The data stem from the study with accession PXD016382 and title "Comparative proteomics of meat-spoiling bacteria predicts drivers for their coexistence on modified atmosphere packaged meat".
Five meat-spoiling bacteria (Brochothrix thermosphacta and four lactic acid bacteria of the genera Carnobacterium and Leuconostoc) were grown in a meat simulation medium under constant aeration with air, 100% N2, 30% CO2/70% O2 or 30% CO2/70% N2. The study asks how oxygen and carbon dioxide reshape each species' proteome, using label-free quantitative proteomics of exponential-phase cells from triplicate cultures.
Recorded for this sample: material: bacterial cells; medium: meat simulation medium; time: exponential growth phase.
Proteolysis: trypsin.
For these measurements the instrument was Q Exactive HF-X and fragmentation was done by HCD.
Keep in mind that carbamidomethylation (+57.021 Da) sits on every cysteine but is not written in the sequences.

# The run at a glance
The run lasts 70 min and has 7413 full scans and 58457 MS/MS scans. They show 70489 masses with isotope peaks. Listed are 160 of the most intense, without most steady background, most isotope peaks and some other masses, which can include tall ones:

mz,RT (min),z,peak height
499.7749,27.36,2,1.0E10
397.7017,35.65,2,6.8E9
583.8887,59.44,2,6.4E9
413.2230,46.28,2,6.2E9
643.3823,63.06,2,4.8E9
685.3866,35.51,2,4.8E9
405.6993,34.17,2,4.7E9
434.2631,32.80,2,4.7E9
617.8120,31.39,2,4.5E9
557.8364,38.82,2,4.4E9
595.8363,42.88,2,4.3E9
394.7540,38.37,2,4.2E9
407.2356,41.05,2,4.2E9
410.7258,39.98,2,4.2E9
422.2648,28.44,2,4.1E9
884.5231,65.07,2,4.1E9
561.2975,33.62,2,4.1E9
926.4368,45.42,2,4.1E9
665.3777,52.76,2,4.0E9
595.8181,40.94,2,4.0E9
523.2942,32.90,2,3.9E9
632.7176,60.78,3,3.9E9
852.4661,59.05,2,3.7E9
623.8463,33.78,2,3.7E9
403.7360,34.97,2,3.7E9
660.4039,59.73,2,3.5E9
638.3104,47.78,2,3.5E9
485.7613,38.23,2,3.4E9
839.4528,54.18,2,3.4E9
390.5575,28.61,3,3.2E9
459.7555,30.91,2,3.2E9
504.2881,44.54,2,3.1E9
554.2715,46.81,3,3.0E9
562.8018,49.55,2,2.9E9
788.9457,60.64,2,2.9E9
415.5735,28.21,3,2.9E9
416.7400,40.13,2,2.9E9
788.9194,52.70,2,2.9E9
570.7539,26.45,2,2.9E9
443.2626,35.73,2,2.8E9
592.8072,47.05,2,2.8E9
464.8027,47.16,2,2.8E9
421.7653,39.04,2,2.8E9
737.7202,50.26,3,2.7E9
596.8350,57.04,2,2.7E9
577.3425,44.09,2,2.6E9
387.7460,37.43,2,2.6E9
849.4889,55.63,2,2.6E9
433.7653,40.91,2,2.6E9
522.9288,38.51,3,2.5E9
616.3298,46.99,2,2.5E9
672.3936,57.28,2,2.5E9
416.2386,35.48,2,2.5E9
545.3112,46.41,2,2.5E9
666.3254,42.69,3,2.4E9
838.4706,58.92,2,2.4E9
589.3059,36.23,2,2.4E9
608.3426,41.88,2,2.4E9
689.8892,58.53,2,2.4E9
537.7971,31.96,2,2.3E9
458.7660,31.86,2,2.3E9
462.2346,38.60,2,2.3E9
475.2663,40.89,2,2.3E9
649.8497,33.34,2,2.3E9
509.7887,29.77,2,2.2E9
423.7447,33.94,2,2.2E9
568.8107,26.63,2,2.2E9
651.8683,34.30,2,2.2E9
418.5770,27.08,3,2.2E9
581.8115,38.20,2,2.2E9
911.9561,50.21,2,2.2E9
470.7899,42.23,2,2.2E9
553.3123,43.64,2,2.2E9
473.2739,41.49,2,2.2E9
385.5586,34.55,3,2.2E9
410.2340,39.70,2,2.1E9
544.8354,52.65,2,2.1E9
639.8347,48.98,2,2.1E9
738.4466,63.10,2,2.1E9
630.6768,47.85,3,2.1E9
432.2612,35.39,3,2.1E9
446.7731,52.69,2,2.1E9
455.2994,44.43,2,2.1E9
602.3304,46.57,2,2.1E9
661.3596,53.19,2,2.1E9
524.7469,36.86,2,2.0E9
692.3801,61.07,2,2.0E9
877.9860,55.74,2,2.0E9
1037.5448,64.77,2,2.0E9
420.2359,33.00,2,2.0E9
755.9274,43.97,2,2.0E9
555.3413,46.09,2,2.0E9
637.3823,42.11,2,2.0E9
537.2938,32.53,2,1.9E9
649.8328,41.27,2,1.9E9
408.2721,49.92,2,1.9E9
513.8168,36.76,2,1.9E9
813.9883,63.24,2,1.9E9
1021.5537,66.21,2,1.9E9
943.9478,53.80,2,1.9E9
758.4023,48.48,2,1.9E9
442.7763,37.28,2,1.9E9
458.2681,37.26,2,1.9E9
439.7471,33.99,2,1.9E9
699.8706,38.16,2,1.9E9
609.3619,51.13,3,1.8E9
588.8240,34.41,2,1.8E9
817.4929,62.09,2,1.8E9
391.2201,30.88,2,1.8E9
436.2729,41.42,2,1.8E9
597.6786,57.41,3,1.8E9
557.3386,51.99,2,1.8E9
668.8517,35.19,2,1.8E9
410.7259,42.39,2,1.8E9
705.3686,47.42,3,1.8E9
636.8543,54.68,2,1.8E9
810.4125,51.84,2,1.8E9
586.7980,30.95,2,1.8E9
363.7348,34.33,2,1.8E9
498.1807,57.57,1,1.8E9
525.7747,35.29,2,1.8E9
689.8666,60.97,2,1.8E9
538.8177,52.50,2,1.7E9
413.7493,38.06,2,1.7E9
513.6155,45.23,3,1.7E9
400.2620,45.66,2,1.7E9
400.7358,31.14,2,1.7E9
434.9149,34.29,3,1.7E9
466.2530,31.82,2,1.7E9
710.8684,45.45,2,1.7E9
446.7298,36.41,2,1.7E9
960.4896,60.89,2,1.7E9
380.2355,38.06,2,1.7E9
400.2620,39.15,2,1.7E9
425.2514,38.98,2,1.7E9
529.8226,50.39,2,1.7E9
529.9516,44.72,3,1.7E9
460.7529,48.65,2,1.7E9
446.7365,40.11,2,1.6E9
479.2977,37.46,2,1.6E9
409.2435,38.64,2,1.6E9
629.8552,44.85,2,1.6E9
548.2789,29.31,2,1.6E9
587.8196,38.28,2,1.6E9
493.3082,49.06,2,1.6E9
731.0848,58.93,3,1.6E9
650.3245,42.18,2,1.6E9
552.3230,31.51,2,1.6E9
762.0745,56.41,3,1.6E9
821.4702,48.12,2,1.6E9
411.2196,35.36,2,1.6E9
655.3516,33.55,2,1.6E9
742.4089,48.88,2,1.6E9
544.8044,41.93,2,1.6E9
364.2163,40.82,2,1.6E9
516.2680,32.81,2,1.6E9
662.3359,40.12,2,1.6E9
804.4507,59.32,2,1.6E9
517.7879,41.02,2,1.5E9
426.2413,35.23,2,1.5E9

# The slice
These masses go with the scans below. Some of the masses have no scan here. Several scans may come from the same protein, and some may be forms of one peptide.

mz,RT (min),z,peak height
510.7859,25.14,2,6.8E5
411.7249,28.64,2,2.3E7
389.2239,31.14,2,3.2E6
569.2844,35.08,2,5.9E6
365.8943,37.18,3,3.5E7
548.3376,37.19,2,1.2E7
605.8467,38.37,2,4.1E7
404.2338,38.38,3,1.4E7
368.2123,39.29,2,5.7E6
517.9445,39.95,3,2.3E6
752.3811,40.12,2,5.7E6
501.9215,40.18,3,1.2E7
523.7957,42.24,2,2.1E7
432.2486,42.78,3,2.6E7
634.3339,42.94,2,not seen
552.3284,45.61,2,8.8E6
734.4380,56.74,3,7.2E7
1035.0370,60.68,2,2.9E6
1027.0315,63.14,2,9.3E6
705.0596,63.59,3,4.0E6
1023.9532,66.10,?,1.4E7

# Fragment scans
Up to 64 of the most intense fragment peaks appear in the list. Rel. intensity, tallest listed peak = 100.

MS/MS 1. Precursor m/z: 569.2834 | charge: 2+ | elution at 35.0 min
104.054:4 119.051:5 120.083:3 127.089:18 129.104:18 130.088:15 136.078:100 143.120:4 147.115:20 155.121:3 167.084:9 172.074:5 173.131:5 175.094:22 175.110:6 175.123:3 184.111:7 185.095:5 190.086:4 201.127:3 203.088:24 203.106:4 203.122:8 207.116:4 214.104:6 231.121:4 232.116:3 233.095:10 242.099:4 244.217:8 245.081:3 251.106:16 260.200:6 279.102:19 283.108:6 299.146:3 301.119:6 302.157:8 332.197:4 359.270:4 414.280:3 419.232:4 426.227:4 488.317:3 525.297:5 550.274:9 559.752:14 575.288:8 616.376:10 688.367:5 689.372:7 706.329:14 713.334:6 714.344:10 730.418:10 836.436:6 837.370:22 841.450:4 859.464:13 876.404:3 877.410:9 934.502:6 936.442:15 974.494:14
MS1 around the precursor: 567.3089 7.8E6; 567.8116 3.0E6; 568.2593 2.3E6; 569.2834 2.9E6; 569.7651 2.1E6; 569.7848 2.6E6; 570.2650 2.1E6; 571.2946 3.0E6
Identified fragments:
147.115	y1
260.200	y2
359.270	y3
488.317	y4
616.376	y6
730.418	y7
859.464	y8
974.494	y9
279.102	b2
129.104	y1-H2O
130.088	y1-NH3
841.450	y8-H2O
251.106	a2
283.108	internal ENG-H2O
301.119	internal ENG
136.078	imm Y
Leading candidate: YDENGAEVLK
Match confidence: confident
Probably mixed in: AMVMMNEQGK, charge 2, m/z 569.77; its peaks: b2 203.088, b3 302.157, y3 332.197, y5 575.288, y6 706.329, y7 837.370, y8 936.442

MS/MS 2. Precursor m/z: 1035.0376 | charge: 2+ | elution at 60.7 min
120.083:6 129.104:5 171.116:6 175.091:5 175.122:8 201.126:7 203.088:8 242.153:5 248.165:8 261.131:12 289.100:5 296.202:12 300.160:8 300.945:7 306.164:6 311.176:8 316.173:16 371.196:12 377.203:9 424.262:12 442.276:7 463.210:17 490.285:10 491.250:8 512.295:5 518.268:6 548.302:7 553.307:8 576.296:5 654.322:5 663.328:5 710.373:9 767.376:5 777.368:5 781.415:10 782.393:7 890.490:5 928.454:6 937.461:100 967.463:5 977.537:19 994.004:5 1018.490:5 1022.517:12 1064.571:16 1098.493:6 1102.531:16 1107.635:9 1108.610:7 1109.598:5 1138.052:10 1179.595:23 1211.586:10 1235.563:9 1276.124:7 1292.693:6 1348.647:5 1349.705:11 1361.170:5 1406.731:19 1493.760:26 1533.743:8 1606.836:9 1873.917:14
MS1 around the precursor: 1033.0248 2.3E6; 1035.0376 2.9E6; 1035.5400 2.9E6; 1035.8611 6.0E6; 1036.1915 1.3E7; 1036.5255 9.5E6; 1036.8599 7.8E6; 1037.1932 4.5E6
Identified fragments:
175.122	y1
306.164	y2
377.203	y3
490.285	y4
710.373	y6
781.415	y7
977.537	y9
1064.571	y10
1179.595	y11
1292.693	y12
1349.705	y13
1406.731	y14
1493.760	y15
1606.836	y16
203.088	b2
316.173	b3
463.210	b4
576.296	b5
663.328	b6
777.368	b8
512.295	b5-CH4SO
175.091	a2
548.302	a5
Leading candidate: AMLM[Oxidation]LSGGIDSPVAGYLAMR
Match confidence: probable

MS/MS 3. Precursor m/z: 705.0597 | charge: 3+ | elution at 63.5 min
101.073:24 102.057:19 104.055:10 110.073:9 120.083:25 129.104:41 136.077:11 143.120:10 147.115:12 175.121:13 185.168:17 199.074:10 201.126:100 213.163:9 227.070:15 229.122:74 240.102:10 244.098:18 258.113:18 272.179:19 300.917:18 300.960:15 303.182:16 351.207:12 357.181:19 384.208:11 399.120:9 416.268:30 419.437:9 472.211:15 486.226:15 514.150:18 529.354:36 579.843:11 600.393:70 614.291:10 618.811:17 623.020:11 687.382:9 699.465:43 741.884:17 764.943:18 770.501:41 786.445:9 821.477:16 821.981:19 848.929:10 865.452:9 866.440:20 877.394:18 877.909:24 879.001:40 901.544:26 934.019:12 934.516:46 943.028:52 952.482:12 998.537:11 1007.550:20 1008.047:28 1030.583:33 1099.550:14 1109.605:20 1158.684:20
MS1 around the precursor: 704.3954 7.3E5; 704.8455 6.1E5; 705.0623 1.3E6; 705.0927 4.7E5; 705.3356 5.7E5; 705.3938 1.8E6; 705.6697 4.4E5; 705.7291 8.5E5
Identified fragments:
175.121	y1
303.182	y2
416.268	y3
529.354	y4
600.393	y5
699.465	y6
770.501	y7
901.544	y8
1030.583	y9
1158.684	y10
579.843	y10²⁺
764.943	y13²⁺
821.477	y14²⁺
879.001	y15²⁺
943.028	y16²⁺
1007.550	y17²⁺
229.122	b2
357.181	b3
472.211	b4
934.019	y16-H2O²⁺
934.516	y16-NH3²⁺
998.537	y17-H2O²⁺
201.126	a2
240.102	internal EQ-H2O
244.098	internal QD
258.113	internal EQ
486.226	internal EQDI
101.073	imm Q
102.057	imm E
104.055	imm M
821.981	y14²⁺ iso1
1008.047	y17²⁺ iso1
Leading candidate: VEQDIEQIKEMAVALLQR
Match confidence: confident

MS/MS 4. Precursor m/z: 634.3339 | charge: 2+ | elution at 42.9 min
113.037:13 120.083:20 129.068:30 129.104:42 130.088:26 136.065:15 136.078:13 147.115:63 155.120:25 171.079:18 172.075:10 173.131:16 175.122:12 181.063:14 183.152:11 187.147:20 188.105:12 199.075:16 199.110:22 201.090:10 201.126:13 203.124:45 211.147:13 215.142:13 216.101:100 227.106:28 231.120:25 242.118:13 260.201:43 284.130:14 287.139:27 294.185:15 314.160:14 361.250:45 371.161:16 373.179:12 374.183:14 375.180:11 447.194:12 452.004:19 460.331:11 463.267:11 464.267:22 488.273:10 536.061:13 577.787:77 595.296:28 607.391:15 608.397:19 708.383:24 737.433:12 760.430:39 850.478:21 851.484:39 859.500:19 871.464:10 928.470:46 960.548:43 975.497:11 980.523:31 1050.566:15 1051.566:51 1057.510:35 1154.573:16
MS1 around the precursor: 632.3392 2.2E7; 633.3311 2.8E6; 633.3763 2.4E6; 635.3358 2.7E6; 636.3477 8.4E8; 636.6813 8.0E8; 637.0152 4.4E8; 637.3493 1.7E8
Identified fragments:
175.122	y1
595.296	y5
708.383	y6
928.470	y8
1057.510	y9
1154.573	y10
577.787	y10²⁺
211.147	b2
183.152	a2
136.078	imm Y
Leading candidate: IPEGYIMTSTR
Match confidence: confident

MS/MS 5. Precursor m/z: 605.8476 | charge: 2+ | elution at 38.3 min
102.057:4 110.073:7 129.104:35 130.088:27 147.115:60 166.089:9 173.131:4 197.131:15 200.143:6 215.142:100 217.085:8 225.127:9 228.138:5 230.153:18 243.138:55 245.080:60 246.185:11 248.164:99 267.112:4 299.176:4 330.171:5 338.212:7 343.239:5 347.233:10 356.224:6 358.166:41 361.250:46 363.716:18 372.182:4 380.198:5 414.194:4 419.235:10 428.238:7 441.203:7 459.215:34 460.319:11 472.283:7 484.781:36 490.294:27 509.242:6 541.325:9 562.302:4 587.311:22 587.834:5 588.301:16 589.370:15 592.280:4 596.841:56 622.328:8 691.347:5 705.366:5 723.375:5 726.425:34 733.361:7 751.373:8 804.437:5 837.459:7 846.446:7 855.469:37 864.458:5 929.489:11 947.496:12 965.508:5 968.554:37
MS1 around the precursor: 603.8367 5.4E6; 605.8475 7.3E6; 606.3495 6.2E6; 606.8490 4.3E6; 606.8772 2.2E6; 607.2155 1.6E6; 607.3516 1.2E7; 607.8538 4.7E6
Identified fragments:
147.115	y1
246.185	y2
347.233	y3
460.319	y4
726.425	y6
363.716	y6²⁺
855.469	y7
428.238	y7²⁺
968.554	y8
484.781	y8²⁺
541.325	y9²⁺
243.138	b2
356.224	b3
622.328	b5
751.373	b6
864.458	b7
965.508	b8
129.104	y1-H2O
130.088	y1-NH3
837.459	y7-H2O
419.235	y7-H2O²⁺
225.127	b2-H2O
338.212	b3-H2O
733.361	b6-H2O
846.446	b7-H2O
947.496	b8-H2O
102.057	a1
215.142	a2
723.375	a6
596.841	parent-H2O²⁺
267.112	internal EH
380.198	internal IEH
509.242	internal IEHE
110.073	imm H
Leading candidate: EIIEHELTVK
Match confidence: confident

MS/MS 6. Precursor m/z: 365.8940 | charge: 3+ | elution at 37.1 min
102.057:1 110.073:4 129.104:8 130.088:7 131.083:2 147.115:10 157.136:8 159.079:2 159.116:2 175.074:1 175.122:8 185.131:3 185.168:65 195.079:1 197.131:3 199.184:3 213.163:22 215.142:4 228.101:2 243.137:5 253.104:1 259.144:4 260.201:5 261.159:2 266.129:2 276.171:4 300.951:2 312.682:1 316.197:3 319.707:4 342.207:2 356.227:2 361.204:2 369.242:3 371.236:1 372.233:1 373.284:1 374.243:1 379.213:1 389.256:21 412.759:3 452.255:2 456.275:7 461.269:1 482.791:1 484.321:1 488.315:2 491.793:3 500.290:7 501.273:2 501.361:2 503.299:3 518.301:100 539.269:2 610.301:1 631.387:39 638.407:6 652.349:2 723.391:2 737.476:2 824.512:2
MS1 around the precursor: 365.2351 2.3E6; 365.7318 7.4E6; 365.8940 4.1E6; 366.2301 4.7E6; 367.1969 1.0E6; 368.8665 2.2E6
Identified fragments:
147.115	y1
260.201	y2
373.284	y3
638.407	y5
319.707	y5²⁺
737.476	y6
369.242	y6²⁺
824.512	y7
412.759	y7²⁺
456.275	y8²⁺
491.793	y9²⁺
185.131	b2
723.391	b7
129.104	y1-H2O
130.088	y1-NH3
484.321	y4-NH3
482.791	y9-H2O²⁺
157.136	a2
110.073	imm H
Leading candidate: LASSVHQLLK
Match confidence: confident

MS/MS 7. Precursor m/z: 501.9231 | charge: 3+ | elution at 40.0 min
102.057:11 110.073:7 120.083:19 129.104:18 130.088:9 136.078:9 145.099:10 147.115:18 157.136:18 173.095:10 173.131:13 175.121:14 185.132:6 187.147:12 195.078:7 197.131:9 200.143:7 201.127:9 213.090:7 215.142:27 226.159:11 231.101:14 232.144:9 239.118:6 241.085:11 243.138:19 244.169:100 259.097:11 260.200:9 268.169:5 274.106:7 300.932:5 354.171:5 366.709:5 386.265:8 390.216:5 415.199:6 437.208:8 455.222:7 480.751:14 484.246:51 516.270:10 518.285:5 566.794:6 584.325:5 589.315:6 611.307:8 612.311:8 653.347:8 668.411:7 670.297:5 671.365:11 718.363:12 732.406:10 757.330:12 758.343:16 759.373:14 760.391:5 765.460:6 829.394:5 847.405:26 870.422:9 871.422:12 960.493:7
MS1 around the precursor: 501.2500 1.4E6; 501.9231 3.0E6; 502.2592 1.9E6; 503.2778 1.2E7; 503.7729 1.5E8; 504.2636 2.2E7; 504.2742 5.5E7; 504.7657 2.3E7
Identified fragments:
147.115	y1
518.285	y4
589.315	y5
718.363	y6
847.405	y7
960.493	y8
480.751	y8²⁺
516.270	y9²⁺
566.794	y10²⁺
259.097	b2
129.104	y1-H2O
130.088	y1-NH3
829.394	y7-H2O
415.199	y7-H2O²⁺
241.085	b2-H2O
354.171	b3-H2O
455.222	b4-H2O
102.057	a1
231.101	a2
110.073	imm H
136.078	imm Y
Leading candidate: EELTAIEEAHAYK
Match confidence: confident

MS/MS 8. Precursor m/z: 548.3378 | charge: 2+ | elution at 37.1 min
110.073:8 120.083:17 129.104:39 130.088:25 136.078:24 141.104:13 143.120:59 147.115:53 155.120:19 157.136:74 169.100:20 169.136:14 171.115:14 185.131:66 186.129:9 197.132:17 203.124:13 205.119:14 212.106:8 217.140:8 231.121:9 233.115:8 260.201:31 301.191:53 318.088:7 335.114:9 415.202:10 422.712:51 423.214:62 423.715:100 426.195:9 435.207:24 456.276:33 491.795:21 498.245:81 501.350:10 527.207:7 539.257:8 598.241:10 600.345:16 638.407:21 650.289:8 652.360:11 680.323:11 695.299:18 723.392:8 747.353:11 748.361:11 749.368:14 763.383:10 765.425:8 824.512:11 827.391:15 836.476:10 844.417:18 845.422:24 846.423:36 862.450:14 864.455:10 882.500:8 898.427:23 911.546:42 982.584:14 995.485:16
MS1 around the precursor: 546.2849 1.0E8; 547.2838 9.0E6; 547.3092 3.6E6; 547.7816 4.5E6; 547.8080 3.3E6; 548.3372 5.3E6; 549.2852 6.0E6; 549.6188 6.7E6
Same neutral mass as scan 6, at another charge and at about the same time. The peaks in common include that scan's b2, b7, y1, y2, y5, y7, y8²⁺ and y9²⁺.
Identified fragments:
147.115	y1
260.201	y2
501.350	y4
638.407	y5
824.512	y7
911.546	y8
456.276	y8²⁺
982.584	y9
491.795	y9²⁺
185.131	b2
723.392	b7
836.476	b8
129.104	y1-H2O
130.088	y1-NH3
157.136	a2
110.073	imm H
Leading candidate: LASSVHQLLK
Match confidence: confident

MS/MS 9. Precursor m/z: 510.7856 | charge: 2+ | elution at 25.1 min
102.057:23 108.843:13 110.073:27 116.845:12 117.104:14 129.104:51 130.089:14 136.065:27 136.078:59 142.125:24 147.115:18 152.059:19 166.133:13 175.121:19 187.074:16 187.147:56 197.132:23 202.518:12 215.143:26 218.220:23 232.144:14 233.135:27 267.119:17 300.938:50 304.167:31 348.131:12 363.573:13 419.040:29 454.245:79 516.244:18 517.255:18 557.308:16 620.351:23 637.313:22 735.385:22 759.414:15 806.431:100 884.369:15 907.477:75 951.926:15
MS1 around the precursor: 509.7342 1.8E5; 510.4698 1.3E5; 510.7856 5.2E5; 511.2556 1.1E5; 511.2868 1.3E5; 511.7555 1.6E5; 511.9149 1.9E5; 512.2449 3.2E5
Identified fragments:
147.115	y1
620.351	y5
735.385	y6
806.431	y7
907.477	y8
454.245	y8²⁺
215.143	b2
557.308	b5
129.104	y1-H2O
130.089	y1-NH3
197.132	b2-H2O
187.147	a2
136.078	imm Y
Leading candidate: ITADRYPGK
Match confidence: confident

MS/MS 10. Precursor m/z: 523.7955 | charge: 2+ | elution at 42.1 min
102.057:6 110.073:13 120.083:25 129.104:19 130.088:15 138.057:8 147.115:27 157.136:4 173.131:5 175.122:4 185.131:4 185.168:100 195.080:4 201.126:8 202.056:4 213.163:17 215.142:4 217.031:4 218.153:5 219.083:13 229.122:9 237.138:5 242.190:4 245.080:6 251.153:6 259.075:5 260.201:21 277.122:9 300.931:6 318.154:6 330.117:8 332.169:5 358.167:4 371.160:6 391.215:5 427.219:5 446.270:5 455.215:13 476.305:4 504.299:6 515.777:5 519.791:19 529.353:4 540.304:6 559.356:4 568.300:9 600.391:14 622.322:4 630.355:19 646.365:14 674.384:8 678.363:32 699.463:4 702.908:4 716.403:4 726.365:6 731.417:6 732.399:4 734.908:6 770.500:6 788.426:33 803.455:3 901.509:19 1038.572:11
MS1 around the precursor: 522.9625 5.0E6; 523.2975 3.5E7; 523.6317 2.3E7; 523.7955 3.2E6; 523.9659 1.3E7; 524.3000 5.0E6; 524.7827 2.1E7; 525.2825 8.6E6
Compared with scan 3, the neutral mass is about 1066.58 Da lighter. Recurring here: scan 3's y1, y4, y5, y6 and y7.
Identified fragments:
175.122	y1
529.353	y4
600.391	y5
699.463	y6
770.500	y7
259.075	b2-H2O
330.117	b3-H2O
102.057	a1
Leading candidate: EM[Oxidation]AVALLQR
Match confidence: probable
Probably mixed in: VIAM[Oxidation]VHLGTPSGEIK, charge 3, m/z 523.30; its peaks: y1 147.115, b2 213.163, y2 260.201, y4 446.270, y6 630.355, y8 788.426, y9 901.509, y10 1038.572

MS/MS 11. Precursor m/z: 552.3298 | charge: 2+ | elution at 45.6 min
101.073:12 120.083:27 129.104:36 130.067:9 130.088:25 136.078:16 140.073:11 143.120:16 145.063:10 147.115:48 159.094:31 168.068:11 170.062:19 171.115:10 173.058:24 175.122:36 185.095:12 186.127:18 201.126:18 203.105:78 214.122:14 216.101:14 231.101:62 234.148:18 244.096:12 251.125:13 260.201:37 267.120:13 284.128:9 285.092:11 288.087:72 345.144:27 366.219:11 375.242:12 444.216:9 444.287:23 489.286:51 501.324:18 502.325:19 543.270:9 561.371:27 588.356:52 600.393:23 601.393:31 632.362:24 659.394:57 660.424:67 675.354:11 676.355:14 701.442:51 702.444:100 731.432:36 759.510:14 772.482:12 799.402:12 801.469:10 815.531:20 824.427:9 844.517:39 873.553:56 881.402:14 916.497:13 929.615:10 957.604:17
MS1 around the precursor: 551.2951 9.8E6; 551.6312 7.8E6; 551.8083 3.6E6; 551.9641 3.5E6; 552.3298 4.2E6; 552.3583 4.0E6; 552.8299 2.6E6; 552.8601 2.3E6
Identified fragments:
147.115	y1
260.201	y2
561.371	y5
759.510	y7
873.553	y8
231.101	b2
345.144	b3
444.216	b4
129.104	y1-H2O
130.088	y1-NH3
203.105	a2
Leading candidate: TENVVTTVLK
Match confidence: confident
Probably mixed in: M[Oxidation]FDKVDQLAVNSIR, charge 3, m/z 551.30; its peaks: y1 175.122, y3 375.242, y4 489.286, y5 588.356, y6 659.394, y7 772.482

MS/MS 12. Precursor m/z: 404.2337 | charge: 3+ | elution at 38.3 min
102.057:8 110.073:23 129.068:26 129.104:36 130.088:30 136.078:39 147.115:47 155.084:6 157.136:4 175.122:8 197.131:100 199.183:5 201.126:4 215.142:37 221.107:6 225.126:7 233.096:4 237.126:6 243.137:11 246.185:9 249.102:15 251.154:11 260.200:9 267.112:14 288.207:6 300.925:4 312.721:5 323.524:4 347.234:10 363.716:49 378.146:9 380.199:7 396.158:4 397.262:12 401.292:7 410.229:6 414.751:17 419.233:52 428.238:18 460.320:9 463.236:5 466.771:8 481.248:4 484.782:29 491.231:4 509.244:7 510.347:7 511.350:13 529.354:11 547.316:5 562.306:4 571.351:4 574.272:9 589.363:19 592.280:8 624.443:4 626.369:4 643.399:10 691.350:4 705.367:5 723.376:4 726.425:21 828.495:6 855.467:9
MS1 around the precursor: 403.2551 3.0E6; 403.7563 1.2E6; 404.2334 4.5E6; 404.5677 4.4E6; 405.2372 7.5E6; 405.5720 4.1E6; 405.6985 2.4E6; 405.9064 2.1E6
Same neutral mass as scan 5, at another charge and at about the same time. Recurring here: that scan's y2, y3, y4, y6, y6²⁺, y7, y7²⁺ and y8²⁺.
Identified fragments:
147.115	y1
246.185	y2
347.234	y3
460.320	y4
589.363	y5
726.425	y6
363.716	y6²⁺
855.467	y7
428.238	y7²⁺
484.782	y8²⁺
323.524	y8³⁺
243.137	b2
129.104	y1-H2O
130.088	y1-NH3
571.351	y5-H2O
419.233	y7-H2O²⁺
225.126	b2-H2O
102.057	a1
215.142	a2
201.126	internal TV
249.102	internal EH-H2O
267.112	internal EH
378.146	internal EHE-H2O
380.199	internal IEH
396.158	internal EHE
481.248	internal HELT
509.244	internal IEHE
110.073	imm H
Leading candidate: EIIEHELTVK
Match confidence: confident

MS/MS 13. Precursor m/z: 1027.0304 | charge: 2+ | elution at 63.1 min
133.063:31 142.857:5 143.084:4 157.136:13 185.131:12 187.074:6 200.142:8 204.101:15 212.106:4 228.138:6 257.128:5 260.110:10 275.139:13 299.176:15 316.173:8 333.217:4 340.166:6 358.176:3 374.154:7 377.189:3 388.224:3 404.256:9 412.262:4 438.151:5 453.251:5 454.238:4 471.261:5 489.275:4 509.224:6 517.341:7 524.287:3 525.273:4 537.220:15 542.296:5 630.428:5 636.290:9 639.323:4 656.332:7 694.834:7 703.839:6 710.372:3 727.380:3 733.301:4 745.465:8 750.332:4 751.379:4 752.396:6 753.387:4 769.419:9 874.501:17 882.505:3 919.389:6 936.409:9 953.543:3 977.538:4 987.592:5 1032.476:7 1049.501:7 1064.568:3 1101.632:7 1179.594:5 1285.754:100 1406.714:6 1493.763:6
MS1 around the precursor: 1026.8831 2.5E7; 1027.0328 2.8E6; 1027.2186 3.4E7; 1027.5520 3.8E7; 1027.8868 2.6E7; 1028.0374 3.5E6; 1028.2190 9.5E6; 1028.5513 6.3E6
Against scan 2, the neutral mass is about 16.01 Da lighter. Recurring here: scan 2's b3, y6, y9, y10, y11, y14 and y15.
Identified fragments:
710.372	y6
977.538	y9
1064.568	y10
1179.594	y11
1406.714	y14
1493.763	y15
316.173	b3
542.296	b5-H2O
Leading candidate: AMLMLSGGIDSPVAGYLAMR
Match confidence: probable

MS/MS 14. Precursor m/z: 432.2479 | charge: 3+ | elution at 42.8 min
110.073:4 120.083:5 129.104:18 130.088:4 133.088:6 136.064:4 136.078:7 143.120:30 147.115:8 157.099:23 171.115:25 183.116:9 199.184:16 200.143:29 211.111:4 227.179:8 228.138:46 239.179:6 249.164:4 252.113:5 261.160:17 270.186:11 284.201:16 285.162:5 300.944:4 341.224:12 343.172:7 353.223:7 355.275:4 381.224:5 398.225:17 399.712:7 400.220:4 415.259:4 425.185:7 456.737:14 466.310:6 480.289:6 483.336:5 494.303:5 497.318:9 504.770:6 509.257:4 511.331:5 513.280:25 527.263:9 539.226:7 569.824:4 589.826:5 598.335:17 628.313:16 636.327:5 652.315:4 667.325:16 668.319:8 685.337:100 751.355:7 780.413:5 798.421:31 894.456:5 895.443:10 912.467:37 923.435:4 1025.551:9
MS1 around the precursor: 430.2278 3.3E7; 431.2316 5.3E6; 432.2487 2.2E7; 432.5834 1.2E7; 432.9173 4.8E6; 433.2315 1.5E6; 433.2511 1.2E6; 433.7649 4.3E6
Identified fragments:
147.115	y1
261.160	y2
527.263	y4
628.313	y5
685.337	y6
343.172	y6²⁺
798.421	y7
399.712	y7²⁺
912.467	y8
456.737	y8²⁺
1025.551	y9
513.280	y9²⁺
569.824	y10²⁺
598.335	y11²⁺
157.099	b2
270.186	b3
497.318	b5
130.088	y1-NH3
509.257	y4-H2O
667.325	y6-H2O
780.413	y7-H2O
894.456	y8-H2O
895.443	y8-NH3
504.770	y9-NH3²⁺
589.826	y11-NH3²⁺
480.289	b5-NH3
129.104	a2
143.120	internal GL-CO
171.115	internal GL
199.184	internal LL-CO
200.143	internal LN-CO
227.179	internal LL
228.138	internal LN
252.113	internal HN
284.201	internal GLL
285.162	internal NIG
341.224	internal LLN
425.185	internal GTEH
110.073	imm H
Leading candidate: VGLLNIGTEHNK
Match confidence: confident

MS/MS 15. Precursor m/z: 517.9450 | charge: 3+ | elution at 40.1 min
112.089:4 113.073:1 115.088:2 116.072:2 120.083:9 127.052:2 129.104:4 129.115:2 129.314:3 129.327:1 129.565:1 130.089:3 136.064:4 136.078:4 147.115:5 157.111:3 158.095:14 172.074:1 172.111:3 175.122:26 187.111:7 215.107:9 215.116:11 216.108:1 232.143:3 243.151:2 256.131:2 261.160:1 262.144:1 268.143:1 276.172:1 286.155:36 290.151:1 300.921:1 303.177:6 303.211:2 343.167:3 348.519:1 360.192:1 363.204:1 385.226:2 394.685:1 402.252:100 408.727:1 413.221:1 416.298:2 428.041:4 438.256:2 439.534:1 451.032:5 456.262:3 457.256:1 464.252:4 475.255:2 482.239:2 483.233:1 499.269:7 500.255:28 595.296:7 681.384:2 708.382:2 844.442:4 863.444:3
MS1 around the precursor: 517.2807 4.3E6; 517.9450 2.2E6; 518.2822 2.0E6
Against scan 4, this peptide measures about 284.16 Da heavier. The peaks in common include that scan's y1, y5 and y6.
Identified fragments:
175.122	y1
276.172	y2
363.204	y3
464.252	y4
595.296	y5
708.382	y6
475.255	y12³⁺
681.384	b6
844.442	b7
157.111	y1-H2O
158.095	y1-NH3
268.143	b2-NH3
112.089	imm R-NH3
129.115	imm R
136.078	imm Y
Leading candidate: QRIPEGYIMTSTR
Match confidence: confident

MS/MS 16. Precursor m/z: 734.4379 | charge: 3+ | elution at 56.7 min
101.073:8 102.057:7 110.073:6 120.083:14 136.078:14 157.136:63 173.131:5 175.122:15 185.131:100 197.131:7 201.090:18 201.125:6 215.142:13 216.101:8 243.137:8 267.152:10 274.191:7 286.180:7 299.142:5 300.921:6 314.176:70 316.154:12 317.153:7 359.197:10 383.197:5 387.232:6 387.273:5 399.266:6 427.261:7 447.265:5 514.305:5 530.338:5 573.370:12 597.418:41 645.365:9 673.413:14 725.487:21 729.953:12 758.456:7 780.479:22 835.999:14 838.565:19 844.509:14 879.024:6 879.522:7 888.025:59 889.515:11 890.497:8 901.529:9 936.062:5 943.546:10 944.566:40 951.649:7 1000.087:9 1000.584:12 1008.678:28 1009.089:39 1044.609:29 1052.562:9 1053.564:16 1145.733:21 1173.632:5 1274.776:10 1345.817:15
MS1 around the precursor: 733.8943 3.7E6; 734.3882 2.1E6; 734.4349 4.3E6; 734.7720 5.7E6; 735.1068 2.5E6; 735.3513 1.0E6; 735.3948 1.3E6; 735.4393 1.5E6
Identified fragments:
175.122	y1
274.191	y2
387.273	y3
597.418	y5
838.565	y7
951.649	y8
1008.678	y9
1145.733	y10
573.370	y10²⁺
1274.776	y11
1345.817	y12
673.413	y12²⁺
729.953	y13²⁺
780.479	y14²⁺
844.509	y15²⁺
888.025	y16²⁺
944.566	y17²⁺
1009.089	y18²⁺
1044.609	y19²⁺
185.131	b2
314.176	b3
427.261	b4
835.999	y15-NH3²⁺
879.024	y16-H2O²⁺
936.062	y17-NH3²⁺
1000.087	y18-H2O²⁺
1000.584	y18-NH3²⁺
157.136	a2
286.180	a3
399.266	a4
173.131	internal LS-CO
197.131	internal TI-H2O
201.090	internal AE
201.125	internal LS
215.142	internal TI
216.101	internal SQ
243.137	internal EL
299.142	internal SQT-H2O
317.153	internal SQT
101.073	imm Q
102.057	imm E
110.073	imm H
879.522	y16-H2O²⁺ iso1
Leading candidate: IAELSQTIAEHGLIQPIIVR
Match confidence: confident

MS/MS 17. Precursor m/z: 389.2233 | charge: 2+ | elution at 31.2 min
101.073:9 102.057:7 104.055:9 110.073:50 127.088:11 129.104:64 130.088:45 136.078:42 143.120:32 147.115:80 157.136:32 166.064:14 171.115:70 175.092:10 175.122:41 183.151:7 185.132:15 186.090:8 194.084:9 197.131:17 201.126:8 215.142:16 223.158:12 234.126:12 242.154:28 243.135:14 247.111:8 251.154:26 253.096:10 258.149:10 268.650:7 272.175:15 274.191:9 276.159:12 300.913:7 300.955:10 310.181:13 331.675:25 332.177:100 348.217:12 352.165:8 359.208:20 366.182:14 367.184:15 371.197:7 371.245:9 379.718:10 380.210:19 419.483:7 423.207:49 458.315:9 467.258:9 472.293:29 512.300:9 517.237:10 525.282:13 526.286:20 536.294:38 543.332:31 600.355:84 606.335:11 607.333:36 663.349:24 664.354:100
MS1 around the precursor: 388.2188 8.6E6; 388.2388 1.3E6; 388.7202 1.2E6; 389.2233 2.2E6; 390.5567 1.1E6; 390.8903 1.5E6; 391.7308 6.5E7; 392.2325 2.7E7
Identified fragments:
175.122	y1
423.207	y3
536.294	y4
268.650	y4²⁺
607.333	y5
664.354	y6
171.115	b2
242.154	b3
359.208	y3-CH4SO
472.293	y4-CH4SO
543.332	y5-CH4SO
600.355	y6-CH4SO
143.120	a2
104.055	imm M
Leading candidate: LGALTM[Oxidation]R
Match confidence: confident

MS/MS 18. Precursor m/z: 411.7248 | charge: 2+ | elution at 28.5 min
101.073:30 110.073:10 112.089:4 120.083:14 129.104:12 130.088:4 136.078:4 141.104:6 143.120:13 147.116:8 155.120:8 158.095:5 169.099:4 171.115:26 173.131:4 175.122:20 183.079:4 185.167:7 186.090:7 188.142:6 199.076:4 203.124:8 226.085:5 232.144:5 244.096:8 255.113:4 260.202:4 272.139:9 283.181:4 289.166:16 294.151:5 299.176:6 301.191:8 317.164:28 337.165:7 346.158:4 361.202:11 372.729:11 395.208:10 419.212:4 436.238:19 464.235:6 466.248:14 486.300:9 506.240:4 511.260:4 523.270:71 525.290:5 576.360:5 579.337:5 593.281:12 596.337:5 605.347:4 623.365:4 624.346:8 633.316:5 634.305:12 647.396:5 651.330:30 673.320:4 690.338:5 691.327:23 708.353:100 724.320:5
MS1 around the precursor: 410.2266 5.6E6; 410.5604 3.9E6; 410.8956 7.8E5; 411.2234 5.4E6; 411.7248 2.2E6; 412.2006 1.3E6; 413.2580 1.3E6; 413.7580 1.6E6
Identified fragments:
175.122	y1
289.166	y2
436.238	y3
523.270	y4
651.330	y5
708.353	y6
171.115	b2
299.176	b3
158.095	y1-NH3
272.139	y2-NH3
419.212	y3-NH3
506.240	y4-NH3
633.316	y5-H2O
634.305	y5-NH3
317.164	y5-H2O²⁺
690.338	y6-H2O
691.327	y6-NH3
143.120	a2
186.090	internal GQ
101.073	imm Q
112.089	imm R-NH3
120.083	imm F
Leading candidate: LGQSFNR picked at isotope +1
Match confidence: probable

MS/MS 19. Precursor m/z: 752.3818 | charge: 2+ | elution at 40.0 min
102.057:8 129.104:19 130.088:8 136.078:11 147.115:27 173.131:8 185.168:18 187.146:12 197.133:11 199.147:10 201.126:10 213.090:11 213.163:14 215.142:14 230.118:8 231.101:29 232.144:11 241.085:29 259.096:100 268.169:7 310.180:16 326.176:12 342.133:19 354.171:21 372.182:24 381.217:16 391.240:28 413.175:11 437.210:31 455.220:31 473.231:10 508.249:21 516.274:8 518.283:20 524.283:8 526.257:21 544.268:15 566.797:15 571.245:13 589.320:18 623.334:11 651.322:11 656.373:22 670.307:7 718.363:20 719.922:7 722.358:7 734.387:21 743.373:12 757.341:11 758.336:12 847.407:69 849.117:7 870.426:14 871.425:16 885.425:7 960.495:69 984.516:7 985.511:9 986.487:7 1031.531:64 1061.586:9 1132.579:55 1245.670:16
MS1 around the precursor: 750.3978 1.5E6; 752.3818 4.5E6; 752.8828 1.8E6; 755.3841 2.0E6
Same neutral mass as scan 7, in a different charge state and at about the same time. Shared peaks include that scan's y1, y4, y5, y6, y7, y8, y9²⁺ and y10²⁺.
Identified fragments:
147.115	y1
310.180	y2
381.217	y3
518.283	y4
589.320	y5
718.363	y6
847.407	y7
960.495	y8
1031.531	y9
516.274	y9²⁺
1132.579	y10
566.797	y10²⁺
1245.670	y11
623.334	y11²⁺
259.096	b2
372.182	b3
473.231	b4
544.268	b5
986.487	b9
129.104	y1-H2O
130.088	y1-NH3
241.085	b2-H2O
354.171	b3-H2O
455.220	b4-H2O
526.257	b5-H2O
102.057	a1
231.101	a2
743.373	parent-H2O²⁺
187.146	internal LT-CO
197.133	internal LT-H2O
215.142	internal LT
136.078	imm Y
Leading candidate: EELTAIEEAHAYK
Match confidence: confident

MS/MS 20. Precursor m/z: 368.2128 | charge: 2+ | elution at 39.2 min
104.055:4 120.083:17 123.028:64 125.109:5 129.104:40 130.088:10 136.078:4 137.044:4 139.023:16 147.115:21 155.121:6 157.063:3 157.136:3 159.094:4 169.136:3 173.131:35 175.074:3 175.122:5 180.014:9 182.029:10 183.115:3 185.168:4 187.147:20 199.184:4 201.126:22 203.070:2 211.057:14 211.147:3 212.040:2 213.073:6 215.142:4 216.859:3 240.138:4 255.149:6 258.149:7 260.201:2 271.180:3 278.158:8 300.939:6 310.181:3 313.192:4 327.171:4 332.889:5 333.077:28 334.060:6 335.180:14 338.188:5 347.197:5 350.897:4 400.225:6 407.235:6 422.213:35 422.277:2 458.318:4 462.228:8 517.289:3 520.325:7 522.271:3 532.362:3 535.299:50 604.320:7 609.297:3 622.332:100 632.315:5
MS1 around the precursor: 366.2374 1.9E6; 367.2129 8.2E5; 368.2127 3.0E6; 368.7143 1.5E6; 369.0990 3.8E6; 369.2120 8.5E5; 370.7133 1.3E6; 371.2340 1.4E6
Identified fragments:
147.115	y1
278.158	y2
335.180	y3
422.213	y4
535.299	y5
622.332	y6
201.126	b2
129.104	y1-H2O
130.088	y1-NH3
517.289	y5-H2O
604.320	y6-H2O
183.115	b2-H2O
173.131	a2
240.138	internal LSG-H2O
258.149	internal LSG
104.055	imm M
Leading candidate: LSLSGMK
Match confidence: confident

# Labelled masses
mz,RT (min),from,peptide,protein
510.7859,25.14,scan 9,ITADRYPGK,Putative ABC transporter permease (A0A2X0QXU9)
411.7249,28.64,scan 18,LGQSFNR picked at isotope +1,yrrN
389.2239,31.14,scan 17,LGALTM[Oxidation]R,plsX
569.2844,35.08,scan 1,YDENGAEVLK,Putative ABC transporter permease (A0A2X0QXU9)
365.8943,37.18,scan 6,LASSVHQLLK,trmG
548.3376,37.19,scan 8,LASSVHQLLK,trmG
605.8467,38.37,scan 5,EIIEHELTVK,noc
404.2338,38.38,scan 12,EIIEHELTVK,noc
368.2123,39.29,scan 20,LSLSGMK,Putative ABC transporter permease (A0A2X0QXU9)
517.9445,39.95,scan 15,QRIPEGYIMTSTR,trmG
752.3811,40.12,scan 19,EELTAIEEAHAYK,noc
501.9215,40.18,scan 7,EELTAIEEAHAYK,noc
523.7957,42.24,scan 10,EM[Oxidation]AVALLQR,trmG
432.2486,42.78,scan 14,VGLLNIGTEHNK,plsX
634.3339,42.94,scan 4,IPEGYIMTSTR,trmG
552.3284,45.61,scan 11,TENVVTTVLK,Putative ABC transporter permease (A0A2X0QXU9)
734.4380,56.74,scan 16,IAELSQTIAEHGLIQPIIVR,noc
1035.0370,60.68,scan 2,AMLM[Oxidation]LSGGIDSPVAGYLAMR,trmG
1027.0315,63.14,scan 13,AMLMLSGGIDSPVAGYLAMR,trmG
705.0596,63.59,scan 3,VEQDIEQIKEMAVALLQR,trmG
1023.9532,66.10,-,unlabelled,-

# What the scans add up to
- Scans 1, 9, 11 and 20: 4 peptides of Putative ABC transporter permease (BTBSAS_40042, A0A2X0QXU9). These scans cover residues 5-11, 371-380, 428-437 and 452-460 of its 603 residues.
- Scans 2, 3, 4, 6, 8, 10, 13 and 15: 6 peptides of Probable tRNA sulfurtransferase (trmG, A0A2X0SE64). These scans cover residues 28-37, 82-99, 182-201 and 255-267 of its 405 residues.
- Scans 5, 7, 12, 16 and 19: 3 peptides of DNA-binding protein Spo0J-like (noc, A0A1D2JYU8). These scans cover residues 55-74, 125-137 and 205-214 of its 282 residues.
- Scans 14 and 17: 2 peptides of Phosphate acyltransferase (plsX, A0A1D2LY31). These scans cover residues 172-183 and 257-263 of its 336 residues.